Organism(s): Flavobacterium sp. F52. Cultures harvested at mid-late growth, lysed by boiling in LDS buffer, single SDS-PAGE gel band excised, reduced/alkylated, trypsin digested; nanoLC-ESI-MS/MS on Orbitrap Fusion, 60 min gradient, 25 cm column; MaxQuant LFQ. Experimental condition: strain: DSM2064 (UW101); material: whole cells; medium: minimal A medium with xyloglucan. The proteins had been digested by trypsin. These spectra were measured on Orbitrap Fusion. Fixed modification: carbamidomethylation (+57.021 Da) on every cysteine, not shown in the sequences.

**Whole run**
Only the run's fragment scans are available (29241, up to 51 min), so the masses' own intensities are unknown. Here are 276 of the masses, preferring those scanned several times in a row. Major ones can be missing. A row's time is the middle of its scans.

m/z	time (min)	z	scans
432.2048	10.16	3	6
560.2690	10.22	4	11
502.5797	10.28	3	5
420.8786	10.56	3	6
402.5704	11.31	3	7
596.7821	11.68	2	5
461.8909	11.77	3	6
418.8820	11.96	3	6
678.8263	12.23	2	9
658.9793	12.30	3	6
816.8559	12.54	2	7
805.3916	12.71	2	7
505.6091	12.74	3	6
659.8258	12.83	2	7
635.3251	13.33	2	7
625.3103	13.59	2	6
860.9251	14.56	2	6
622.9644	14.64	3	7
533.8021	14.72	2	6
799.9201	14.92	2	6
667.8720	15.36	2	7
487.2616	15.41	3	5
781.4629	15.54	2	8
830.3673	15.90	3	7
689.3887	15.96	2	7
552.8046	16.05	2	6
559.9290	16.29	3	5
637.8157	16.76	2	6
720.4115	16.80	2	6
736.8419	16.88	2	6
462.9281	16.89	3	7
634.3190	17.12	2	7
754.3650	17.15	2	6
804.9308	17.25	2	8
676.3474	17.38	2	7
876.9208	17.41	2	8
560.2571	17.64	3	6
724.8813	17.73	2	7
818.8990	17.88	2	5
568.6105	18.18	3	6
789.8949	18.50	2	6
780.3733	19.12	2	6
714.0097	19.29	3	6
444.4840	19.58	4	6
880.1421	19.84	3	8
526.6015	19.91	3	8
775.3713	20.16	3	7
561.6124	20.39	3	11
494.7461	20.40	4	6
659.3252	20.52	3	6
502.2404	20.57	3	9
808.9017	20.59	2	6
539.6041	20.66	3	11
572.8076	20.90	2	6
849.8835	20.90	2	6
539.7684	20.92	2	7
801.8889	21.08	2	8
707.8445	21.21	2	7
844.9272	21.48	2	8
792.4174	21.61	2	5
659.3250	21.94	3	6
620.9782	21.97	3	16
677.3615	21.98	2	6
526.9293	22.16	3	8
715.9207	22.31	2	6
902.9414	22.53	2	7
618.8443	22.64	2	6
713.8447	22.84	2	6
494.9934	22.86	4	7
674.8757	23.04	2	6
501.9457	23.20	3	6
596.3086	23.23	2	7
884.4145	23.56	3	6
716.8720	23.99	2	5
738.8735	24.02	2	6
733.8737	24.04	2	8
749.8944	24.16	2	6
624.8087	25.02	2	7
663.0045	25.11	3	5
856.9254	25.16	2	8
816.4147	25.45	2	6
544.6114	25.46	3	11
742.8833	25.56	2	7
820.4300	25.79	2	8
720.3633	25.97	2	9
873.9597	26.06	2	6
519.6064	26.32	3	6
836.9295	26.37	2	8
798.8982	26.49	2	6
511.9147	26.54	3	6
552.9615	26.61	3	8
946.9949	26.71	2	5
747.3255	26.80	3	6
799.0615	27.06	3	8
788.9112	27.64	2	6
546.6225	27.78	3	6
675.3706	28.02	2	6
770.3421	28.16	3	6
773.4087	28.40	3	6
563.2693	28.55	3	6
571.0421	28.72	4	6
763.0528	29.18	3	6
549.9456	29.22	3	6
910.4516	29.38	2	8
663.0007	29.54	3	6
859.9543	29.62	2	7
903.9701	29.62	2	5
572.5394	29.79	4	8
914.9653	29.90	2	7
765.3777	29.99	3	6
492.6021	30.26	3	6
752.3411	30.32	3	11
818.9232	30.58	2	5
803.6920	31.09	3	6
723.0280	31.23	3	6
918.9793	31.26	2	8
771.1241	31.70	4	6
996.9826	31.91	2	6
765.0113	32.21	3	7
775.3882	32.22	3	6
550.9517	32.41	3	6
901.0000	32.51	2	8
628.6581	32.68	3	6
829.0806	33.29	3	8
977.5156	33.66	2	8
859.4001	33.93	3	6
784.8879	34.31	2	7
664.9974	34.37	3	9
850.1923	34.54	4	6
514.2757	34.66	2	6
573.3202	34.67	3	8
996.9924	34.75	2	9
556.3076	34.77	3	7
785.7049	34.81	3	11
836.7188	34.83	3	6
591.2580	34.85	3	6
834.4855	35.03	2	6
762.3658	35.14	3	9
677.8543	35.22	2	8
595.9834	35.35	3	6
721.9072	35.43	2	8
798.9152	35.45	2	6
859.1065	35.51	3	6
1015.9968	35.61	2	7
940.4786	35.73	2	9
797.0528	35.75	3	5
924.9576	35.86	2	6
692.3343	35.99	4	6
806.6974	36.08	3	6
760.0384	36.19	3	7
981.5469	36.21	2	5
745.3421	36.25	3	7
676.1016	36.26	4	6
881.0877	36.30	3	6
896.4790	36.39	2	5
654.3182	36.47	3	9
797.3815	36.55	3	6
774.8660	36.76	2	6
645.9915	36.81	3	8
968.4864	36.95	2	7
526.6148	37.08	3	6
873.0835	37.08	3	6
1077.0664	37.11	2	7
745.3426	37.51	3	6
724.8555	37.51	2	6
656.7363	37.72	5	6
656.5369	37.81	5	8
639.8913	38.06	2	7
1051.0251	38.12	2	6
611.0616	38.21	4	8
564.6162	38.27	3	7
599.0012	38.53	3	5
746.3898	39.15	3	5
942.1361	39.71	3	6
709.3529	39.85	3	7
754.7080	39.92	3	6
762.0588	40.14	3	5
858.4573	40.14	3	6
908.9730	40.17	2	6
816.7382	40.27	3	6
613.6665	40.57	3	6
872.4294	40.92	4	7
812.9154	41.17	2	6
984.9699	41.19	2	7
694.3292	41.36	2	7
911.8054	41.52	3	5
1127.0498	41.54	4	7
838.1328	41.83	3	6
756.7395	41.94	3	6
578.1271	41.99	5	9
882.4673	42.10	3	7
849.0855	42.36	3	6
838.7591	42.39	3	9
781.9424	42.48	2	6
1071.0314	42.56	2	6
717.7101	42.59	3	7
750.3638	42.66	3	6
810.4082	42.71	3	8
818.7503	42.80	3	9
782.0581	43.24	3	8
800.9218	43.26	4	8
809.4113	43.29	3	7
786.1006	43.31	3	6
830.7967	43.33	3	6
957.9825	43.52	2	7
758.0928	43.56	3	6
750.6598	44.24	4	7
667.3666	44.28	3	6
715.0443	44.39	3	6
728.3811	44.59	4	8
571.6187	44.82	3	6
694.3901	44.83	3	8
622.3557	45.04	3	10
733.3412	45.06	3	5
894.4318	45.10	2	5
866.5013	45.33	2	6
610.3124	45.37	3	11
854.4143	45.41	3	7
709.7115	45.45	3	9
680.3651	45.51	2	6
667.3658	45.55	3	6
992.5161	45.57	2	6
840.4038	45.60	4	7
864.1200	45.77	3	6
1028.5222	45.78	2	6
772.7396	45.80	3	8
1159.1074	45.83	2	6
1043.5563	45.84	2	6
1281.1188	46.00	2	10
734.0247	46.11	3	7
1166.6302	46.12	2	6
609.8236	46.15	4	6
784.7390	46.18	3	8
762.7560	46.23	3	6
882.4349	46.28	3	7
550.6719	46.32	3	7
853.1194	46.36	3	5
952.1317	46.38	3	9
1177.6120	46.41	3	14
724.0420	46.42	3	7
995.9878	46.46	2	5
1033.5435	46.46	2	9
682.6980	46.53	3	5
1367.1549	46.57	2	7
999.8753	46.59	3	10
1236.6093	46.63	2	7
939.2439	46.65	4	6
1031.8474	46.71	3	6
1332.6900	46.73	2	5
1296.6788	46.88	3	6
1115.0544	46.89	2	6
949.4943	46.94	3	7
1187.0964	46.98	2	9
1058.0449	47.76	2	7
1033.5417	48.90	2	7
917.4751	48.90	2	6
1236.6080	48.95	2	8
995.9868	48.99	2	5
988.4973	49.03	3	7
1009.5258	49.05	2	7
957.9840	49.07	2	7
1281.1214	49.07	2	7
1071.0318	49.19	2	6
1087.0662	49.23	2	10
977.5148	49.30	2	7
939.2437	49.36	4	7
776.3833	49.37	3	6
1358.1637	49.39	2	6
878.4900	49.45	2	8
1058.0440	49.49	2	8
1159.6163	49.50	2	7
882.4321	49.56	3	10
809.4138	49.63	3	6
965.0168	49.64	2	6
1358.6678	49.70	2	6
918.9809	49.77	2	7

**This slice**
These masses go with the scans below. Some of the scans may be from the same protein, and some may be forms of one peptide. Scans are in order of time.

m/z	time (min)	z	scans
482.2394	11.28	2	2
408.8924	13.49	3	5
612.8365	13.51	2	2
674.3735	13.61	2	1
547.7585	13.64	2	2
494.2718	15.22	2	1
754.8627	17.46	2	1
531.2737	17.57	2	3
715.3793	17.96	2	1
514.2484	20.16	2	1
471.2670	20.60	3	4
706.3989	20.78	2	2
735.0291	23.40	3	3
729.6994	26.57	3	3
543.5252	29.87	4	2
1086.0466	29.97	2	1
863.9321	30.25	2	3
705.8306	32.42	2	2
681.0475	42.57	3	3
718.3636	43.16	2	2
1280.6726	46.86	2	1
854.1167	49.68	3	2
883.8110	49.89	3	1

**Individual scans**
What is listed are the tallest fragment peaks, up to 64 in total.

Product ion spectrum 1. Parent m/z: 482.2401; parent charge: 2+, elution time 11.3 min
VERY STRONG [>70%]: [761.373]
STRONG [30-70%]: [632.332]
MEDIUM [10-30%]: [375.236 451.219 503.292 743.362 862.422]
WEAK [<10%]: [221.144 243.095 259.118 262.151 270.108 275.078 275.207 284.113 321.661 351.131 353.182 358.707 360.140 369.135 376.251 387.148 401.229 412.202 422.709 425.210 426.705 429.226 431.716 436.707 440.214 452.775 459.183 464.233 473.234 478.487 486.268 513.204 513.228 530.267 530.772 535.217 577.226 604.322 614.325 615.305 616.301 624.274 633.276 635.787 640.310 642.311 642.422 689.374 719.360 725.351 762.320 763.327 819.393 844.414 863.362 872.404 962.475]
Assignment: TTEEQISR, probability 0.99
From: Phosphomethylpyrimidine synthase (thiC, A0ABY0L5B1, Flavobacterium anhuiense)
Peak annotations: 262.151 [y2], 360.140 [internal TEE], 375.236 [y3], 387.148 [internal EEQ], 422.709 [y7-H2O^2], 431.716 [y7^2], 473.234 [precursor-H2O^2], 486.268 [y4-NH3], 503.292 [y4], 614.325 [y5-H2O], 615.305 [y5-NH3], 632.332 [y5], 743.362 [y6-H2O], 761.373 [y6], 844.414 [y7-H2O], 862.422 [y7]

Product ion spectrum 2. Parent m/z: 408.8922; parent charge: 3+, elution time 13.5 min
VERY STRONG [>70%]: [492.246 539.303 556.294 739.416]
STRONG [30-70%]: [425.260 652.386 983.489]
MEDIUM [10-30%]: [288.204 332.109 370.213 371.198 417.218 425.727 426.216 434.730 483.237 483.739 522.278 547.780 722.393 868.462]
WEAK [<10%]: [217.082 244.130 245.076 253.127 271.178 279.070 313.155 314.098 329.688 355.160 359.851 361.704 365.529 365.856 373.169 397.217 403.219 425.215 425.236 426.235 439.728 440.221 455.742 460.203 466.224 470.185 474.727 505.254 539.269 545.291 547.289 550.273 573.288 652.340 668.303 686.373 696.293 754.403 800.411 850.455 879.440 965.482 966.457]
Assignment: LKDESLNHLR, probability 0.99
From: Phosphomethylpyrimidine synthase (thiC, A0ABY0L5B1, Flavobacterium anhuiense)
Peak annotations: 217.082 [internal ES], 244.130 [internal KD], 245.076 [internal DE], 271.178 [y2-NH3], 288.204 [y2], 314.098 [internal DES-H2O], 332.109 [internal DES], 355.160 [internal KDE-H2O], 361.704 [y6-NH3^2], 370.213 [y6^2], 371.198 [y9^3], 373.169 [internal KDE], 403.219 [precursor-NH3^3], 425.260 [y3], 425.727 [y7-H2O^2], 426.216 [y7-NH3^2], 434.730 [y7^2], 460.203 [internal KDES], 483.237 [y8-H2O^2], 483.739 [y8-NH3^2], 492.246 [y8^2], 522.278 [y4-NH3], 539.303 [y4], 545.291 [a5], 547.289 [y9-H2O^2], 547.780 [y9-NH3^2], 556.294 [y9^2], 573.288 [b5], 652.386 [y5], 686.373 [b6], 722.393 [y6-NH3], 739.416 [y6], 800.411 [b7], 850.455 [y7-H2O], 868.462 [y7], 965.482 [y8-H2O], 966.457 [y8-NH3], 983.489 [y8]

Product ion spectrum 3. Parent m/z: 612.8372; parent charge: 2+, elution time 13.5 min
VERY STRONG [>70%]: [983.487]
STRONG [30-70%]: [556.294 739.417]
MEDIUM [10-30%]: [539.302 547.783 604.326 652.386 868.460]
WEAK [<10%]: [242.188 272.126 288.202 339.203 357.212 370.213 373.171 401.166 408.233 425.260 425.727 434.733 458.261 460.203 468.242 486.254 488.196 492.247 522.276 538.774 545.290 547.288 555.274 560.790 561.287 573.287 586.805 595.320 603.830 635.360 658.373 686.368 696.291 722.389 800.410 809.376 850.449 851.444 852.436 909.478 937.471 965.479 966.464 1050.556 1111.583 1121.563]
Same neutral mass as scan 2, at another charge and at about the same time. The peaks in common include that scan's y5, y6, y6^2, y7, y7^2, y8, y8^2 and y9^2.
Assignment: LKDESLNHLR, probability 0.99
From: Phosphomethylpyrimidine synthase (thiC, A0ABY0L5B1, Flavobacterium anhuiense)
Peak annotations: 242.188 [b2], 288.202 [y2], 339.203 [b3-H2O], 357.212 [b3], 370.213 [y6^2], 373.171 [internal KDE], 408.233 [y3-NH3], 425.260 [y3], 425.727 [y7-H2O^2], 434.733 [y7^2], 458.261 [a4], 460.203 [internal KDES], 468.242 [b4-H2O], 486.254 [b4], 492.247 [y8^2], 522.276 [y4-NH3], 539.302 [y4], 545.290 [a5], 547.288 [y9-H2O^2], 547.783 [y9-NH3^2], 555.274 [b5-H2O], 556.294 [y9^2], 573.287 [b5], 603.830 [precursor-H2O^2], 604.326 [precursor-NH3^2], 635.360 [y5-NH3], 652.386 [y5], 658.373 [a6], 686.368 [b6], 722.389 [y6-NH3], 739.417 [y6], 800.410 [b7], 850.449 [y7-H2O], 868.460 [y7], 909.478 [a8], 937.471 [b8], 965.479 [y8-H2O], 966.464 [y8-NH3], 983.487 [y8], 1050.556 [b9], 1111.583 [y9]

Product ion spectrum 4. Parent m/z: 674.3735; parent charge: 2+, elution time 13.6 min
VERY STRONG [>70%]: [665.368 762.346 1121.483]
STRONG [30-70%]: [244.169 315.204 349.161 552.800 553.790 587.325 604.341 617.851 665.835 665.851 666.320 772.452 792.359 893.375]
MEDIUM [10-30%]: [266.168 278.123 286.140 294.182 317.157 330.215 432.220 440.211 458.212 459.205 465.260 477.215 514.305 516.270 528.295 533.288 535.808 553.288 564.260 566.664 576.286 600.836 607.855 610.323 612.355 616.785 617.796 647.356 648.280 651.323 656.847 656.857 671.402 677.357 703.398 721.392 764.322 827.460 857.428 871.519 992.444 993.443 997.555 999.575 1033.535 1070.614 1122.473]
Assignment: (+26.02)-GGHAQVTDLKAPK, probability 0.70; something unlisted, probability 0.30
From: Ferritin (ftnA_1, A0A1G5C9Q7, Flavobacterium anhuiense), if the peptide is right
Peak annotations: 244.169 [y2], 278.123 [b3], 315.204 [y3], 349.161 [b4], 459.205 [b5-H2O], 477.215 [b5], 535.808 [y10^2], 552.800 [b11^2], 576.286 [b6], 604.341 [y11^2], 665.368 [precursor-H2O^2], 665.851 [precursor-NH3^2], 671.402 [y6], 772.452 [y7], 792.359 [b8], 871.519 [y8], 999.575 [y9], 1033.535 [b10], 1070.614 [y10]

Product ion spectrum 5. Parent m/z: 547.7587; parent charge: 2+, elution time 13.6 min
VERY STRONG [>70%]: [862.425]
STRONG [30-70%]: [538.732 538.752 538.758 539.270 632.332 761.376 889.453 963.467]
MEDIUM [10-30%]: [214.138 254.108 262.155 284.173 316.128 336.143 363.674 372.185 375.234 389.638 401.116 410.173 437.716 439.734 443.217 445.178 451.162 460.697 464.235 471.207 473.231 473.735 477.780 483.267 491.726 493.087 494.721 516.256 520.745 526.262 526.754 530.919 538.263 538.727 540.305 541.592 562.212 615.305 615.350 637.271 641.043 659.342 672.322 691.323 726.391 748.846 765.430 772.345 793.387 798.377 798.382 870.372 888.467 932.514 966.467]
Compared with scan 1, the neutral mass is about 131.04 Da heavier. Shared peaks include scan 1's y2, y3, y5, y6 and y7.
Assignment: MTTEEQISR, probability 0.99
From: Phosphomethylpyrimidine synthase (thiC, A0ABY0L5B1, Flavobacterium anhuiense)
Peak annotations: 262.155 [y2], 316.128 [b3-H2O], 372.185 [y6-H2O^2], 375.234 [y3], 445.178 [b4-H2O], 473.231 [y8-H2O^2], 473.735 [y8-NH3^2], 538.758 [precursor-H2O^2], 615.305 [y5-NH3], 632.332 [y5], 761.376 [y6], 862.425 [y7], 963.467 [y8]

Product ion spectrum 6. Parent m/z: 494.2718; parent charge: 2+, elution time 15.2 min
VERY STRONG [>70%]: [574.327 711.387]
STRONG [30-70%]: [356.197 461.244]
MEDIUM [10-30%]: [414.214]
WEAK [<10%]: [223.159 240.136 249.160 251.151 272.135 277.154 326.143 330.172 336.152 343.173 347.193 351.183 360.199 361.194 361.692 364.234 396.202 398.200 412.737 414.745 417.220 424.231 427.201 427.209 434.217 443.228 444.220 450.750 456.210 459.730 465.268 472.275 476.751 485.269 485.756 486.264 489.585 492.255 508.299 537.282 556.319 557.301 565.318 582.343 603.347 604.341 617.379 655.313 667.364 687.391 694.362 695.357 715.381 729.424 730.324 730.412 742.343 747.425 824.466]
Assignment: YIHLTANR, probability 0.99
From: Phosphomethylpyrimidine synthase (thiC, A0ABY0L5B1, Flavobacterium anhuiense)
Peak annotations: 249.160 [a2], 251.151 [internal IH], 272.135 [y2-NH3], 277.154 [b2], 343.173 [y3-NH3], 347.193 [y6-H2O^2], 356.197 [y6^2], 360.199 [y3], 364.234 [internal IHL], 396.202 [b3-H2O], 412.737 [y7^2], 414.214 [b3], 443.228 [y4-H2O], 444.220 [y4-NH3], 461.244 [y4], 485.269 [precursor-H2O^2], 485.756 [precursor-NH3^2], 556.319 [y5-H2O], 557.301 [y5-NH3], 574.327 [y5], 694.362 [y6-NH3], 711.387 [y6], 824.466 [y7]

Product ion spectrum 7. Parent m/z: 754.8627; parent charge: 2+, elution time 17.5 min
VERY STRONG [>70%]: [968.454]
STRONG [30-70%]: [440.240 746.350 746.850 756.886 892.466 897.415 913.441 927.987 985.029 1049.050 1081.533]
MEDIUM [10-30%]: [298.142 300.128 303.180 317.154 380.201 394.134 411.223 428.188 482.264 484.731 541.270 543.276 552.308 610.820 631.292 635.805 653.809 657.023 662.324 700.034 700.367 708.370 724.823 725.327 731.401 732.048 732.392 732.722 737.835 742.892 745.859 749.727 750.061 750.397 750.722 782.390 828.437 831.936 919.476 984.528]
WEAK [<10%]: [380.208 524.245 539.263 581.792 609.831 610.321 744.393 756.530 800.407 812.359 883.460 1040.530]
Assignment: ANNQLADENVHGAR, probability 0.99
From: Leucine dehydrogenase (NU08_2422, A0A444VXV8, Flavobacterium anhuiense)
Peak annotations: 300.128 [b3], 303.180 [y3], 428.188 [b4], 440.240 [y4], 484.731 [y9^2], 524.245 [b5-NH3], 541.270 [b5], 653.809 [y12-NH3^2], 662.324 [y12^2], 745.859 [precursor-H2O^2], 746.350 [precursor-NH3^2], 746.850 [precursor-NH3^2 13C], 782.390 [y7], 897.415 [y8], 968.454 [y9], 1081.533 [y10]

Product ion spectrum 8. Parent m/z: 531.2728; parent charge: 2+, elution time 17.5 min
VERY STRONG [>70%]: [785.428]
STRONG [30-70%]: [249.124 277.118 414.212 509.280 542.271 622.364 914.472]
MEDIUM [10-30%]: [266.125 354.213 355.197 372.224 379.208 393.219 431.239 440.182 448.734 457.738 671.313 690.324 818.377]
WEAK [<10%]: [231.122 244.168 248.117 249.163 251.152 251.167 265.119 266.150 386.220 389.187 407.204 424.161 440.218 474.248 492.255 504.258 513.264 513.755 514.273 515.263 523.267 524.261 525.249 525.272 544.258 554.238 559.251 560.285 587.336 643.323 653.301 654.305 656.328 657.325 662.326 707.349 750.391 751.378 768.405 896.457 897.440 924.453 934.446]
Assignment: FEYLHQPK, probability 0.99
From: Phosphomethylpyrimidine synthase (thiC, A0ABY0L5B1, Flavobacterium anhuiense)
Peak annotations: 244.168 [y2], 249.124 [a2], 251.152 [internal LH], 266.125 [internal HQ], 277.118 [b2], 354.213 [y3-H2O], 355.197 [y3-NH3], 372.224 [y3], 379.208 [internal LHQ], 393.219 [y6^2], 414.212 [internal YLH], 440.182 [b3], 448.734 [y7-H2O^2], 457.738 [y7^2], 492.255 [y4-NH3], 509.280 [y4], 542.271 [internal YLHQ], 622.364 [y5], 662.326 [a5], 690.324 [b5], 768.405 [y6-NH3], 785.428 [y6], 818.377 [b6], 896.457 [y7-H2O], 914.472 [y7]

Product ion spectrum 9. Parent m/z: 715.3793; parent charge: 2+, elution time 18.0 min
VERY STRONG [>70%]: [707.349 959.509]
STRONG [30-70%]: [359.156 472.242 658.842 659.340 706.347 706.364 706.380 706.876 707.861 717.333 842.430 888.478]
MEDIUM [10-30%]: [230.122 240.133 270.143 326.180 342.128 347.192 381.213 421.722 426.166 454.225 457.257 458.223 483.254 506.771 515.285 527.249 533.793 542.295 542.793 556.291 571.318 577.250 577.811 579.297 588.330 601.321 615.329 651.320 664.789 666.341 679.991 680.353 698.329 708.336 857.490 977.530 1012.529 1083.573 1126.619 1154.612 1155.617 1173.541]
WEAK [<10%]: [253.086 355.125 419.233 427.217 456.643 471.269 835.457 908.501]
Assignment: ISQEIRDVAAAEK, probability 0.90
From: Phosphomethylpyrimidine synthase (thiC, A0ABY0L5B1, Flavobacterium anhuiense)
Peak annotations: 347.192 [y3], 421.722 [b7^2], 458.223 [b4], 472.242 [y5-NH3], 506.771 [b9^2], 542.295 [b10^2], 542.793 [y10-NH3^2], 571.318 [b5], 577.811 [b11^2], 588.330 [y6], 615.329 [y11^2], 658.842 [y12^2], 659.340 [y12^2 13C], 706.380 [precursor-H2O^2], 706.876 [precursor-NH3^2], 842.430 [b7], 1012.529 [b9], 1083.573 [b10], 1126.619 [a11], 1154.612 [b11], 1155.617 [b11 13C]

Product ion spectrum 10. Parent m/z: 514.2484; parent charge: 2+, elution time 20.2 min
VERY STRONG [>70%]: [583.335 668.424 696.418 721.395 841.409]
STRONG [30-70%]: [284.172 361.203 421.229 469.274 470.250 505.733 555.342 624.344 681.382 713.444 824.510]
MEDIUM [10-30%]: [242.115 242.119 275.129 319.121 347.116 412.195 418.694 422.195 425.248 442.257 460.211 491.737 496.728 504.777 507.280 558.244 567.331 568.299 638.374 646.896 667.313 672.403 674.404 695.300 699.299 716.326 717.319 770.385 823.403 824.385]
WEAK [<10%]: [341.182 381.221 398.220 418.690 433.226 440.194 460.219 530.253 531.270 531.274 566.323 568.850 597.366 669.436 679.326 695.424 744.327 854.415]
Assignment: WCLFHHK, probability 0.99
From: Phosphomethylpyrimidine synthase (thiC, A0ABY0L5B1, Flavobacterium anhuiense)
Peak annotations: 284.172 [y2], 319.121 [a2], 347.116 [b2], 398.220 [internal LFH], 421.229 [y3], 422.195 [internal FHH], 505.733 [precursor-NH3^2], 558.244 [internal CLFH], 568.299 [y4], 681.382 [y5], 744.327 [b5], 824.385 [y6-NH3], 841.409 [y6]

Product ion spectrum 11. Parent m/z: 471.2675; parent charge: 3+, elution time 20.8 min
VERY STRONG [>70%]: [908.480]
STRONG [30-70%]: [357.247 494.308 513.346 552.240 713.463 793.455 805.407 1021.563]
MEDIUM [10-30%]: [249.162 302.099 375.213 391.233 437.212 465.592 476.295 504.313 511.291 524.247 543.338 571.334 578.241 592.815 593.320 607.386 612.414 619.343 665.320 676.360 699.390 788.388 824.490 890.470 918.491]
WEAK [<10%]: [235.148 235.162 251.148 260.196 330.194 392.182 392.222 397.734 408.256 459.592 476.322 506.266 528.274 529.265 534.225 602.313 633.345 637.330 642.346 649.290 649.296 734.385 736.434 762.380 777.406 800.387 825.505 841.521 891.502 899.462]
Assignment: KVYIDGEIHPIK, probability 0.99
From: Phosphomethylpyrimidine synthase (thiC, A0ABY0L5B1, Flavobacterium anhuiense)
Peak annotations: 251.148 [internal IH], 260.196 [y2], 302.099 [internal DGE], 357.247 [y3], 391.233 [b3], 392.182 [internal YID], 437.212 [internal GEIH], 465.592 [precursor-NH3^3], 476.295 [y4-H2O], 476.322 [a4], 494.308 [y4], 504.313 [b4], 511.291 [y9^2], 528.274 [b9^2], 592.815 [y10^2], 593.320 [y10^2 13C], 602.313 [b5-NH3], 607.386 [y5], 619.343 [b5], 633.345 [b11^2], 642.346 [y11^2], 676.360 [b6], 736.434 [y6], 777.406 [a7], 788.388 [b7-NH3], 793.455 [y7], 805.407 [b7], 890.470 [y8-H2O], 908.480 [y8], 918.491 [b8], 1021.563 [y9]
Likely also present: ARFPVQTVIRPK (3+, m/z 471.29): 375.213 [b3], 513.346 [y4], 571.334 [b5], 612.414 [y5], 699.390 [b6], 713.463 [y6], 841.521 [y7]

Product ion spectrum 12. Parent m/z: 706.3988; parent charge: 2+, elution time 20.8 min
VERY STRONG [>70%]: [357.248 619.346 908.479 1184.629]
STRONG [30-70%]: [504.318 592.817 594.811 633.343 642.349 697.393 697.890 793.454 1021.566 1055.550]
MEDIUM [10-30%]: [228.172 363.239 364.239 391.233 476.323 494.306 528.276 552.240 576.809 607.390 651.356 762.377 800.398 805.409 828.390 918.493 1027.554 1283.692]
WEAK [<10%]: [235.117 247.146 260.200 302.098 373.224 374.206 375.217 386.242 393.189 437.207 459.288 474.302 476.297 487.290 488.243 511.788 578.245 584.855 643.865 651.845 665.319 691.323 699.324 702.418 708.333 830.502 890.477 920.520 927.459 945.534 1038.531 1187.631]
Same neutral mass as scan 11, at another charge and at about the same time. The peaks in common include that scan's y3, y4, y5, y7, y8, y9, y10^2 and y11^2.
Assignment: KVYIDGEIHPIK, probability 0.99
From: Phosphomethylpyrimidine synthase (thiC, A0ABY0L5B1, Flavobacterium anhuiense)
Peak annotations: 228.172 [b2], 235.117 [internal HP], 260.200 [y2], 302.098 [internal DGE], 357.248 [y3], 363.239 [a3], 373.224 [b3-H2O], 374.206 [b3-NH3], 391.233 [b3], 476.297 [y4-H2O], 476.323 [a4], 487.290 [b4-NH3], 494.306 [y4], 504.318 [b4], 528.276 [b9^2], 576.809 [b10^2], 592.817 [y10^2], 607.390 [y5], 619.346 [b5], 633.343 [b11^2], 642.349 [y11^2], 697.393 [precursor-H2O^2], 697.890 [precursor-NH3^2], 793.454 [y7], 805.409 [b7], 890.477 [y8-H2O], 908.479 [y8], 918.493 [b8], 1021.566 [y9], 1027.554 [a9], 1038.531 [b9-NH3], 1055.550 [b9], 1184.629 [y10], 1283.692 [y11]

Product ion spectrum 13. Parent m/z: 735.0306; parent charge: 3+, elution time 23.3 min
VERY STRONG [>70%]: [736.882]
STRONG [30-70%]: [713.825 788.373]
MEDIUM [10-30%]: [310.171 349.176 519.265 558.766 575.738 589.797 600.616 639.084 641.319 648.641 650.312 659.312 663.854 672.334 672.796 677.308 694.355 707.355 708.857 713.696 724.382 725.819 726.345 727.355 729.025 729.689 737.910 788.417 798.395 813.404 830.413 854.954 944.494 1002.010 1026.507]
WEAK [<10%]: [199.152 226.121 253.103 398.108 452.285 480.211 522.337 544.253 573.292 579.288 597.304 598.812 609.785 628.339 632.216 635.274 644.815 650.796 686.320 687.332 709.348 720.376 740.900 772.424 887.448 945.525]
Assignment: HDVQVFIEGPGHVPM(+15.99)HM(+15.99)IK, probability 0.90
From: Phosphomethylpyrimidine synthase (thiC, A0ABY0L5B1, Flavobacterium anhuiense)
Peak annotations: 480.211 [b4], 579.288 [b5], 589.797 [y10^2], 609.785 [y11-NH3^2], 650.312 [b12-NH3^2], 713.696 [precursor-CH4SO^3], 724.382 [y6-CH4SO], 726.345 [b6], 729.025 [precursor-H2O^3], 788.373 [y6], 830.413 [b15^2], 887.448 [y7]

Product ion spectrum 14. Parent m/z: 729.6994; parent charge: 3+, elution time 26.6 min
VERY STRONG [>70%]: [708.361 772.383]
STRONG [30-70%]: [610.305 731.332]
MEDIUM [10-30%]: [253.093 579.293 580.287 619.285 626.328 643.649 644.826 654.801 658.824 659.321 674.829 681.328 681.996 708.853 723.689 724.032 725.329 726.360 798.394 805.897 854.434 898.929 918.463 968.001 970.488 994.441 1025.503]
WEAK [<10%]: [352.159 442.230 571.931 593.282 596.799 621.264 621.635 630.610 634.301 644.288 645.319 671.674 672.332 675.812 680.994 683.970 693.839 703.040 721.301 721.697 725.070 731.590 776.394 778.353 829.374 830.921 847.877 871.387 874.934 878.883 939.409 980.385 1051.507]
Compared with scan 13, the neutral mass is about 15.99 Da lighter. The peaks in common include that scan's b5 and b6. Shifted by that mass: scan 13's y6 to 772.383.
Assignment: HDVQVFIEGPGHVPM(+15.99)HMIK, probability 0.80; HDVQVFIEGPGHVPMHM(+15.99)IK, probability 0.20
The peaks do not settle the modification site.
From: Phosphomethylpyrimidine synthase (thiC, A0ABY0L5B1, Flavobacterium anhuiense)
Peak annotations (first sequence): 253.093 [b2], 352.159 [b3], 442.230 [internal DVQV], 579.293 [b5], 610.305 [y11^2], 658.824 [b12^2], 659.321 [b12^2 13C], 674.829 [y12^2], 708.361 [b13^2], 723.689 [precursor-H2O^3], 724.032 [precursor-NH3^3], 726.360 [b6], 772.383 [y6], 854.434 [y15^2], 898.929 [b16^2], 918.463 [y16^2], 968.001 [y17^2], 1025.503 [b9]

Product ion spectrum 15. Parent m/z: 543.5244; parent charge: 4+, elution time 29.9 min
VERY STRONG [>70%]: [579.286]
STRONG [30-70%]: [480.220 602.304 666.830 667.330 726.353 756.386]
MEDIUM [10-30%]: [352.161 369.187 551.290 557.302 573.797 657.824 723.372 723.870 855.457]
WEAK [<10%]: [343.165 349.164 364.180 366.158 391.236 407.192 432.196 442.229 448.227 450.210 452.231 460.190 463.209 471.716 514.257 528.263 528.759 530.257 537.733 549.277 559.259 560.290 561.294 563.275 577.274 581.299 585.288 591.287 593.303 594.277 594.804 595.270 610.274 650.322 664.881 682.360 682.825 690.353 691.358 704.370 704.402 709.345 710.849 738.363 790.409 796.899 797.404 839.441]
Relative to scan 13, the neutral mass is about 32.00 Da lighter. Shared peaks include that scan's b4, b5 and b6. Shifted by that mass, divided by the ion's charge: that scan's y6 to 756.386, y7 to 855.457, y10^2 to 573.797.
Assignment: HDVQVFIEGPGHVPMHMIK, probability 0.99
From: Phosphomethylpyrimidine synthase (thiC, A0ABY0L5B1, Flavobacterium anhuiense)
Peak annotations: 352.161 [b3], 366.158 [internal PMH], 391.236 [y3], 442.229 [internal DVQV], 480.220 [b4], 551.290 [a5], 573.797 [y10^2], 579.286 [b5], 602.304 [y11^2], 657.824 [y12-H2O^2], 666.830 [y12^2], 667.330 [y12^2 13C], 723.372 [y13^2], 723.870 [y13^2 13C], 726.353 [b6], 756.386 [y6], 796.899 [y14^2], 797.404 [y14^2 13C], 839.441 [b7], 855.457 [y7]

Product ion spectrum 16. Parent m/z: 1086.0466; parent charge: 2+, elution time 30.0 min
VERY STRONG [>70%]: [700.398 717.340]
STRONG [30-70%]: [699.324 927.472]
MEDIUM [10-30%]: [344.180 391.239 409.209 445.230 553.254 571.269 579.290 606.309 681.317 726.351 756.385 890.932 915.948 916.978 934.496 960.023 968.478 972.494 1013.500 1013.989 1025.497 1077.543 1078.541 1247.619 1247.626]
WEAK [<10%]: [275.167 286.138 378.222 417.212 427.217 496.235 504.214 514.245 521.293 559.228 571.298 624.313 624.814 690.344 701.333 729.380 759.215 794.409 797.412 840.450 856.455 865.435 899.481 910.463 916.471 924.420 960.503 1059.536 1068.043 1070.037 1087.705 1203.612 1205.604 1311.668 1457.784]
Same neutral mass as scan 15, in a different charge state and at about the same time. The peaks in common include scan 15's b5, b6, y3 and y6.
Assignment: HDVQVFIEGPGHVPMHMIK, probability 0.90
From: Phosphomethylpyrimidine synthase (thiC, A0ABY0L5B1, Flavobacterium anhuiense)
Peak annotations: 391.239 [y3], 579.290 [b5], 726.351 [b6], 756.385 [y6], 890.932 [b16^2], 910.463 [y16^2], 960.023 [y17^2], 968.478 [b8], 1025.497 [b9], 1077.543 [precursor-NH3^2], 1203.612 [y11]

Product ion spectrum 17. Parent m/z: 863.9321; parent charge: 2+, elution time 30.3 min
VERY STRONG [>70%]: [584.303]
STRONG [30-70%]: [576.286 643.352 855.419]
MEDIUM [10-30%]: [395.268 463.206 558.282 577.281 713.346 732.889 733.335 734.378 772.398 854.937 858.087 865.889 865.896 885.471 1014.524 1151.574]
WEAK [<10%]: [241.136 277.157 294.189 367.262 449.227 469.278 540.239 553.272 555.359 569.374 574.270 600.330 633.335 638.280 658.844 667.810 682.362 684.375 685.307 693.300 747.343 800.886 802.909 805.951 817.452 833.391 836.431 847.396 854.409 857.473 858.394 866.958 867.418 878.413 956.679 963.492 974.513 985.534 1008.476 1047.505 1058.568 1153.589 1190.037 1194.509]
Assignment: MMTVIHELEPSGVGAR, probability 0.99
Peak annotations: 463.206 [b4], 558.282 [b5-H2O], 576.286 [b5], 643.352 [y7], 682.362 [y13^2], 713.346 [b6], 732.889 [y14^2], 772.398 [y8], 854.937 [precursor-H2O^2], 855.419 [precursor-NH3^2], 885.471 [y9], 1014.524 [y10], 1151.574 [y11]

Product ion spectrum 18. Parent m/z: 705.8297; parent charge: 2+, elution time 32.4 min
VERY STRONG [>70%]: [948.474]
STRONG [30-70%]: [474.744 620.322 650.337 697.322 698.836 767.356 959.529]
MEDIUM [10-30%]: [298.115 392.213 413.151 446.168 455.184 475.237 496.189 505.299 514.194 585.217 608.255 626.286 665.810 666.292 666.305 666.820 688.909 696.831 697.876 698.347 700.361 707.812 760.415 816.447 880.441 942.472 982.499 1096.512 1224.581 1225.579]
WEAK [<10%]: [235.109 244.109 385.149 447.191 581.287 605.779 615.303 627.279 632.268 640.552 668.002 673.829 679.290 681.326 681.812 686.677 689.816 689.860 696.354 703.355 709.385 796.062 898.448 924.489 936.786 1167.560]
Assignment: WGADTIM(+15.99)DLSTGK, probability 0.99
From: Phosphomethylpyrimidine synthase (thiC, A0ABY0L5B1, Flavobacterium anhuiense)
Peak annotations: 244.109 [b2], 392.213 [y4], 505.299 [y5], 620.322 [y6], 626.286 [b6-H2O], 673.829 [precursor-CH4SO^2], 696.831 [precursor-H2O^2], 697.322 [precursor-NH3^2], 767.356 [y7], 816.447 [y8-CH4SO], 880.441 [y8], 1096.512 [y10], 1167.560 [y11], 1224.581 [y12], 1225.579 [y12 13C]

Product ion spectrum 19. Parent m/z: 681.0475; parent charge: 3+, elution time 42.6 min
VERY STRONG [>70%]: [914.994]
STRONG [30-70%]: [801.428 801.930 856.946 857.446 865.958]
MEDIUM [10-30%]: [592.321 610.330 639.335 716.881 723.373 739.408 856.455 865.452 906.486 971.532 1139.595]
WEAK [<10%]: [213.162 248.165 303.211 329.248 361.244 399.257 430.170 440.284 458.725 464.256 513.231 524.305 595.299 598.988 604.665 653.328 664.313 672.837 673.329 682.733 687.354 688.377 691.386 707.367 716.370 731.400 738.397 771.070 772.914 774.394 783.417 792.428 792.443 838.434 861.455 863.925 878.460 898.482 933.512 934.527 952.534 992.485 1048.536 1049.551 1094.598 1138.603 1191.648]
Assignment: VLVQGIGHVGETLVDYLTK, probability 0.99
From: Leucine dehydrogenase (NU08_2422, A0A444VXV8, Flavobacterium anhuiense)
Peak annotations: 213.162 [b2], 248.165 [y2], 361.244 [y3], 440.284 [b4], 524.305 [y4], 610.330 [y11-H2O^2], 639.335 [y5], 707.367 [y13-H2O^2], 716.370 [y13^2], 738.397 [y6], 772.914 [y14^2], 792.428 [y15-H2O^2], 801.428 [y15^2], 801.930 [y15^2 13C], 856.455 [y16-H2O^2], 856.946 [y16-NH3^2], 857.446 [y16-NH3^2 13C], 865.452 [y16^2], 906.486 [y17-NH3^2], 914.994 [y17^2], 934.527 [y8-H2O], 952.534 [y8], 971.532 [y18^2], 1138.603 [y10]

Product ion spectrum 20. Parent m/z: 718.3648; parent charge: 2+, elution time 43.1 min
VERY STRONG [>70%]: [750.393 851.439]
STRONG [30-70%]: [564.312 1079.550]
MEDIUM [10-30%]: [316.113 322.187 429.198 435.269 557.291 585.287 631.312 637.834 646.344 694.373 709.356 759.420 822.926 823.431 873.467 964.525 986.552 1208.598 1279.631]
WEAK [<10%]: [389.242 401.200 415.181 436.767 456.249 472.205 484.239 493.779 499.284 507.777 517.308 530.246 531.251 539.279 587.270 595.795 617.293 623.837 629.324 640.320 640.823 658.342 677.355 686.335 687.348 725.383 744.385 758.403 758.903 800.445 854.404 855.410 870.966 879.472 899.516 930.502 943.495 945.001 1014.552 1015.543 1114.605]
Assignment: GVAEDLTWEIFR, probability 0.99
From: a variant or close relative of Phosphomethylpyrimidine synthase (thiC, A0ABY0L5B1, Flavobacterium anhuiense)
Peak annotations: 316.113 [internal AED], 322.187 [y2], 415.181 [internal VAED], 429.198 [internal AEDL], 435.269 [y3], 472.205 [b5], 557.291 [a6], 564.312 [y4], 585.287 [b6], 595.795 [y9-H2O^2], 631.312 [y10-H2O^2], 640.320 [y10^2], 640.823 [y10^2 13C], 658.342 [a7], 686.335 [b7], 709.356 [precursor-H2O^2], 750.393 [y5], 851.439 [y6], 854.404 [b8-H2O], 855.410 [b8-H2O 13C], 964.525 [y7], 1079.550 [y8], 1208.598 [y9], 1279.631 [y10]

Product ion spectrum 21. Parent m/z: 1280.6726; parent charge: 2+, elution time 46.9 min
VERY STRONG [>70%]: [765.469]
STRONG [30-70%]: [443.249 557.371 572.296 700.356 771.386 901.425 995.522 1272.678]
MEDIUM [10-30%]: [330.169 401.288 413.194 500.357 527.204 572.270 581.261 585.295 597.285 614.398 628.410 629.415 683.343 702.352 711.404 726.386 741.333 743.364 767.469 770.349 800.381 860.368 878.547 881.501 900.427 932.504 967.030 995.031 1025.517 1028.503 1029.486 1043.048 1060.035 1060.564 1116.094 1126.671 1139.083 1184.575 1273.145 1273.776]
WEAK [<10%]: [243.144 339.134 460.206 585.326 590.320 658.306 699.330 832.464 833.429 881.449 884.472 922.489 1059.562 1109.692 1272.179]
Assignment: DTLIEQAEQGVSYFTIHAGVLLR, probability 0.99
From: Phosphomethylpyrimidine synthase (thiC, A0ABY0L5B1, Flavobacterium anhuiense)
Peak annotations: 330.169 [b3], 401.288 [y3], 443.249 [b4], 500.357 [y4], 557.371 [y5], 572.296 [b5], 628.410 [y6], 700.356 [b6], 765.469 [y7], 771.386 [b7], 878.547 [y8], 900.427 [b8], 922.489 [y17-NH3^2], 995.031 [y18^2], 1028.503 [b9], 1059.562 [y19^2], 1116.094 [y20^2], 1126.671 [y10], 1184.575 [b11], 1272.179 [precursor-NH3^2]

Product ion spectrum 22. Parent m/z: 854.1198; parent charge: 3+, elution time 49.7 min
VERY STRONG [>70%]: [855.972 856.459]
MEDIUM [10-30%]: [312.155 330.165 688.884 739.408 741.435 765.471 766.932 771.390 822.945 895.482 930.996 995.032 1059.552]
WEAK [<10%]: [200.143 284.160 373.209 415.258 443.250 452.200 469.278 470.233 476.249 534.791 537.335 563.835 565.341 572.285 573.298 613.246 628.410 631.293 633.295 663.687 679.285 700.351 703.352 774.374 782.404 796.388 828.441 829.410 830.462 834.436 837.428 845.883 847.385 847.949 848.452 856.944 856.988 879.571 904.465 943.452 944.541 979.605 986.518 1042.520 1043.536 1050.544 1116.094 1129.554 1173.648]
The same neutral mass as scan 21, at another charge, but 3 min later. The peaks in common include scan 21's b5, b6, b7, y6, y7, y18^2, y19^2 and y20^2.
Assignment: DTLIEQAEQGVSYFTIHAGVLLR, probability 0.99
From: Phosphomethylpyrimidine synthase (thiC, A0ABY0L5B1, Flavobacterium anhuiense)
Peak annotations: 312.155 [b3-H2O], 330.165 [b3], 415.258 [a4], 443.250 [b4], 563.835 [y10^2], 572.285 [b5], 628.410 [y6], 688.884 [y12^2], 700.351 [b6], 765.471 [y7], 766.932 [y14^2], 771.390 [b7], 848.452 [precursor-NH3^3], 895.482 [y16^2], 930.996 [y17^2], 979.605 [y9], 986.518 [y18-NH3^2], 995.032 [y18^2], 1050.544 [y19-H2O^2], 1059.552 [y19^2], 1116.094 [y20^2]

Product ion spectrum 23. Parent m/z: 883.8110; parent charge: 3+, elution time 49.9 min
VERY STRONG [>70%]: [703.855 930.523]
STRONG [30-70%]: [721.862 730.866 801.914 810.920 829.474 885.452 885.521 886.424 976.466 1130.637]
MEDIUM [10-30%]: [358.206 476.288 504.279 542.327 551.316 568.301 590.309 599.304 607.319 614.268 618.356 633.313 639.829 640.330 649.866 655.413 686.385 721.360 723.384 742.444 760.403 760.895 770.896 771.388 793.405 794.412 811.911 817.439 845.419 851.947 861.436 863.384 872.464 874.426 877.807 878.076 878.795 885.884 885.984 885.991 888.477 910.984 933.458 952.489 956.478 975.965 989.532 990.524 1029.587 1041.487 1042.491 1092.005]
Assignment: GGLYLFDRDIQQLTVTSSIAINPK, probability 0.90
From: Ferritin (ftnA_1, A0A1G5C9Q7, Flavobacterium anhuiense)
Peak annotations: 358.206 [y3], 476.288 [a5], 504.279 [b5], 542.327 [y5], 639.829 [b11^2], 640.330 [b11^2 13C], 655.413 [y6], 686.385 [y13^2], 703.855 [b12^2], 742.444 [y7], 760.403 [b13^2], 801.914 [b14-H2O^2], 810.920 [b14^2], 829.474 [y8], 851.947 [b15-NH3^2], 877.807 [precursor-H2O^3], 910.984 [b16^2], 930.523 [y9], 1029.587 [y10], 1130.637 [y11]

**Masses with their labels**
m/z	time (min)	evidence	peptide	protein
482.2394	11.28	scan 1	TTEEQISR	thiC
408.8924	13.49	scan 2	LKDESLNHLR	thiC
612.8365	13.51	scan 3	LKDESLNHLR	thiC
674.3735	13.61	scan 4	(+26.02)-GGHAQVTDLKAPK (uncertain)	Ferritin (A0A1G5C9Q7), if the peptide is right
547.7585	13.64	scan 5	MTTEEQISR	thiC
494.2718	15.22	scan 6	YIHLTANR	thiC
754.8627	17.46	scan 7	ANNQLADENVHGAR	Leucine dehydrogenase (A0A444VXV8)
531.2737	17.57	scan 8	FEYLHQPK	thiC
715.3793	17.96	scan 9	ISQEIRDVAAAEK	thiC
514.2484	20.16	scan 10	WCLFHHK	thiC
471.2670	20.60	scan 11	KVYIDGEIHPIK	thiC
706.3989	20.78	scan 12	KVYIDGEIHPIK	thiC
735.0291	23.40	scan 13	HDVQVFIEGPGHVPM(+15.99)HM(+15.99)IK	thiC
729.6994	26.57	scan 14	HDVQVFIEGPGHVPM(+15.99)HMIK (site uncertain)	thiC
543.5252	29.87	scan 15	HDVQVFIEGPGHVPMHMIK	thiC
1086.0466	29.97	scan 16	HDVQVFIEGPGHVPMHMIK	thiC
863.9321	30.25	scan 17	MMTVIHELEPSGVGAR	-
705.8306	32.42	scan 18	WGADTIM(+15.99)DLSTGK	thiC
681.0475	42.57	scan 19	VLVQGIGHVGETLVDYLTK	Leucine dehydrogenase (A0A444VXV8)
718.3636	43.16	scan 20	GVAEDLTWEIFR	a variant or close relative of thiC
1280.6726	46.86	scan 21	DTLIEQAEQGVSYFTIHAGVLLR	thiC
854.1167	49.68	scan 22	DTLIEQAEQGVSYFTIHAGVLLR	thiC
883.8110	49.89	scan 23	GGLYLFDRDIQQLTVTSSIAINPK	Ferritin (A0A1G5C9Q7)

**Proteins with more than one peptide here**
- Scans 1, 2, 3, 5, 6, 8, 9, 10, 11, 12, 13, 14, 15, 16, 18, 20, 21 and 22: 12 peptides of Phosphomethylpyrimidine synthase (thiC, A0ABY0L5B1, Flavobacterium anhuiense) or of its close relatives.
- Scans 7 and 19: 2 peptides of Leucine dehydrogenase (NU08_2422, A0A444VXV8, Flavobacterium anhuiense). These scans cover residues 190-208 and 274-287 of its 368 residues.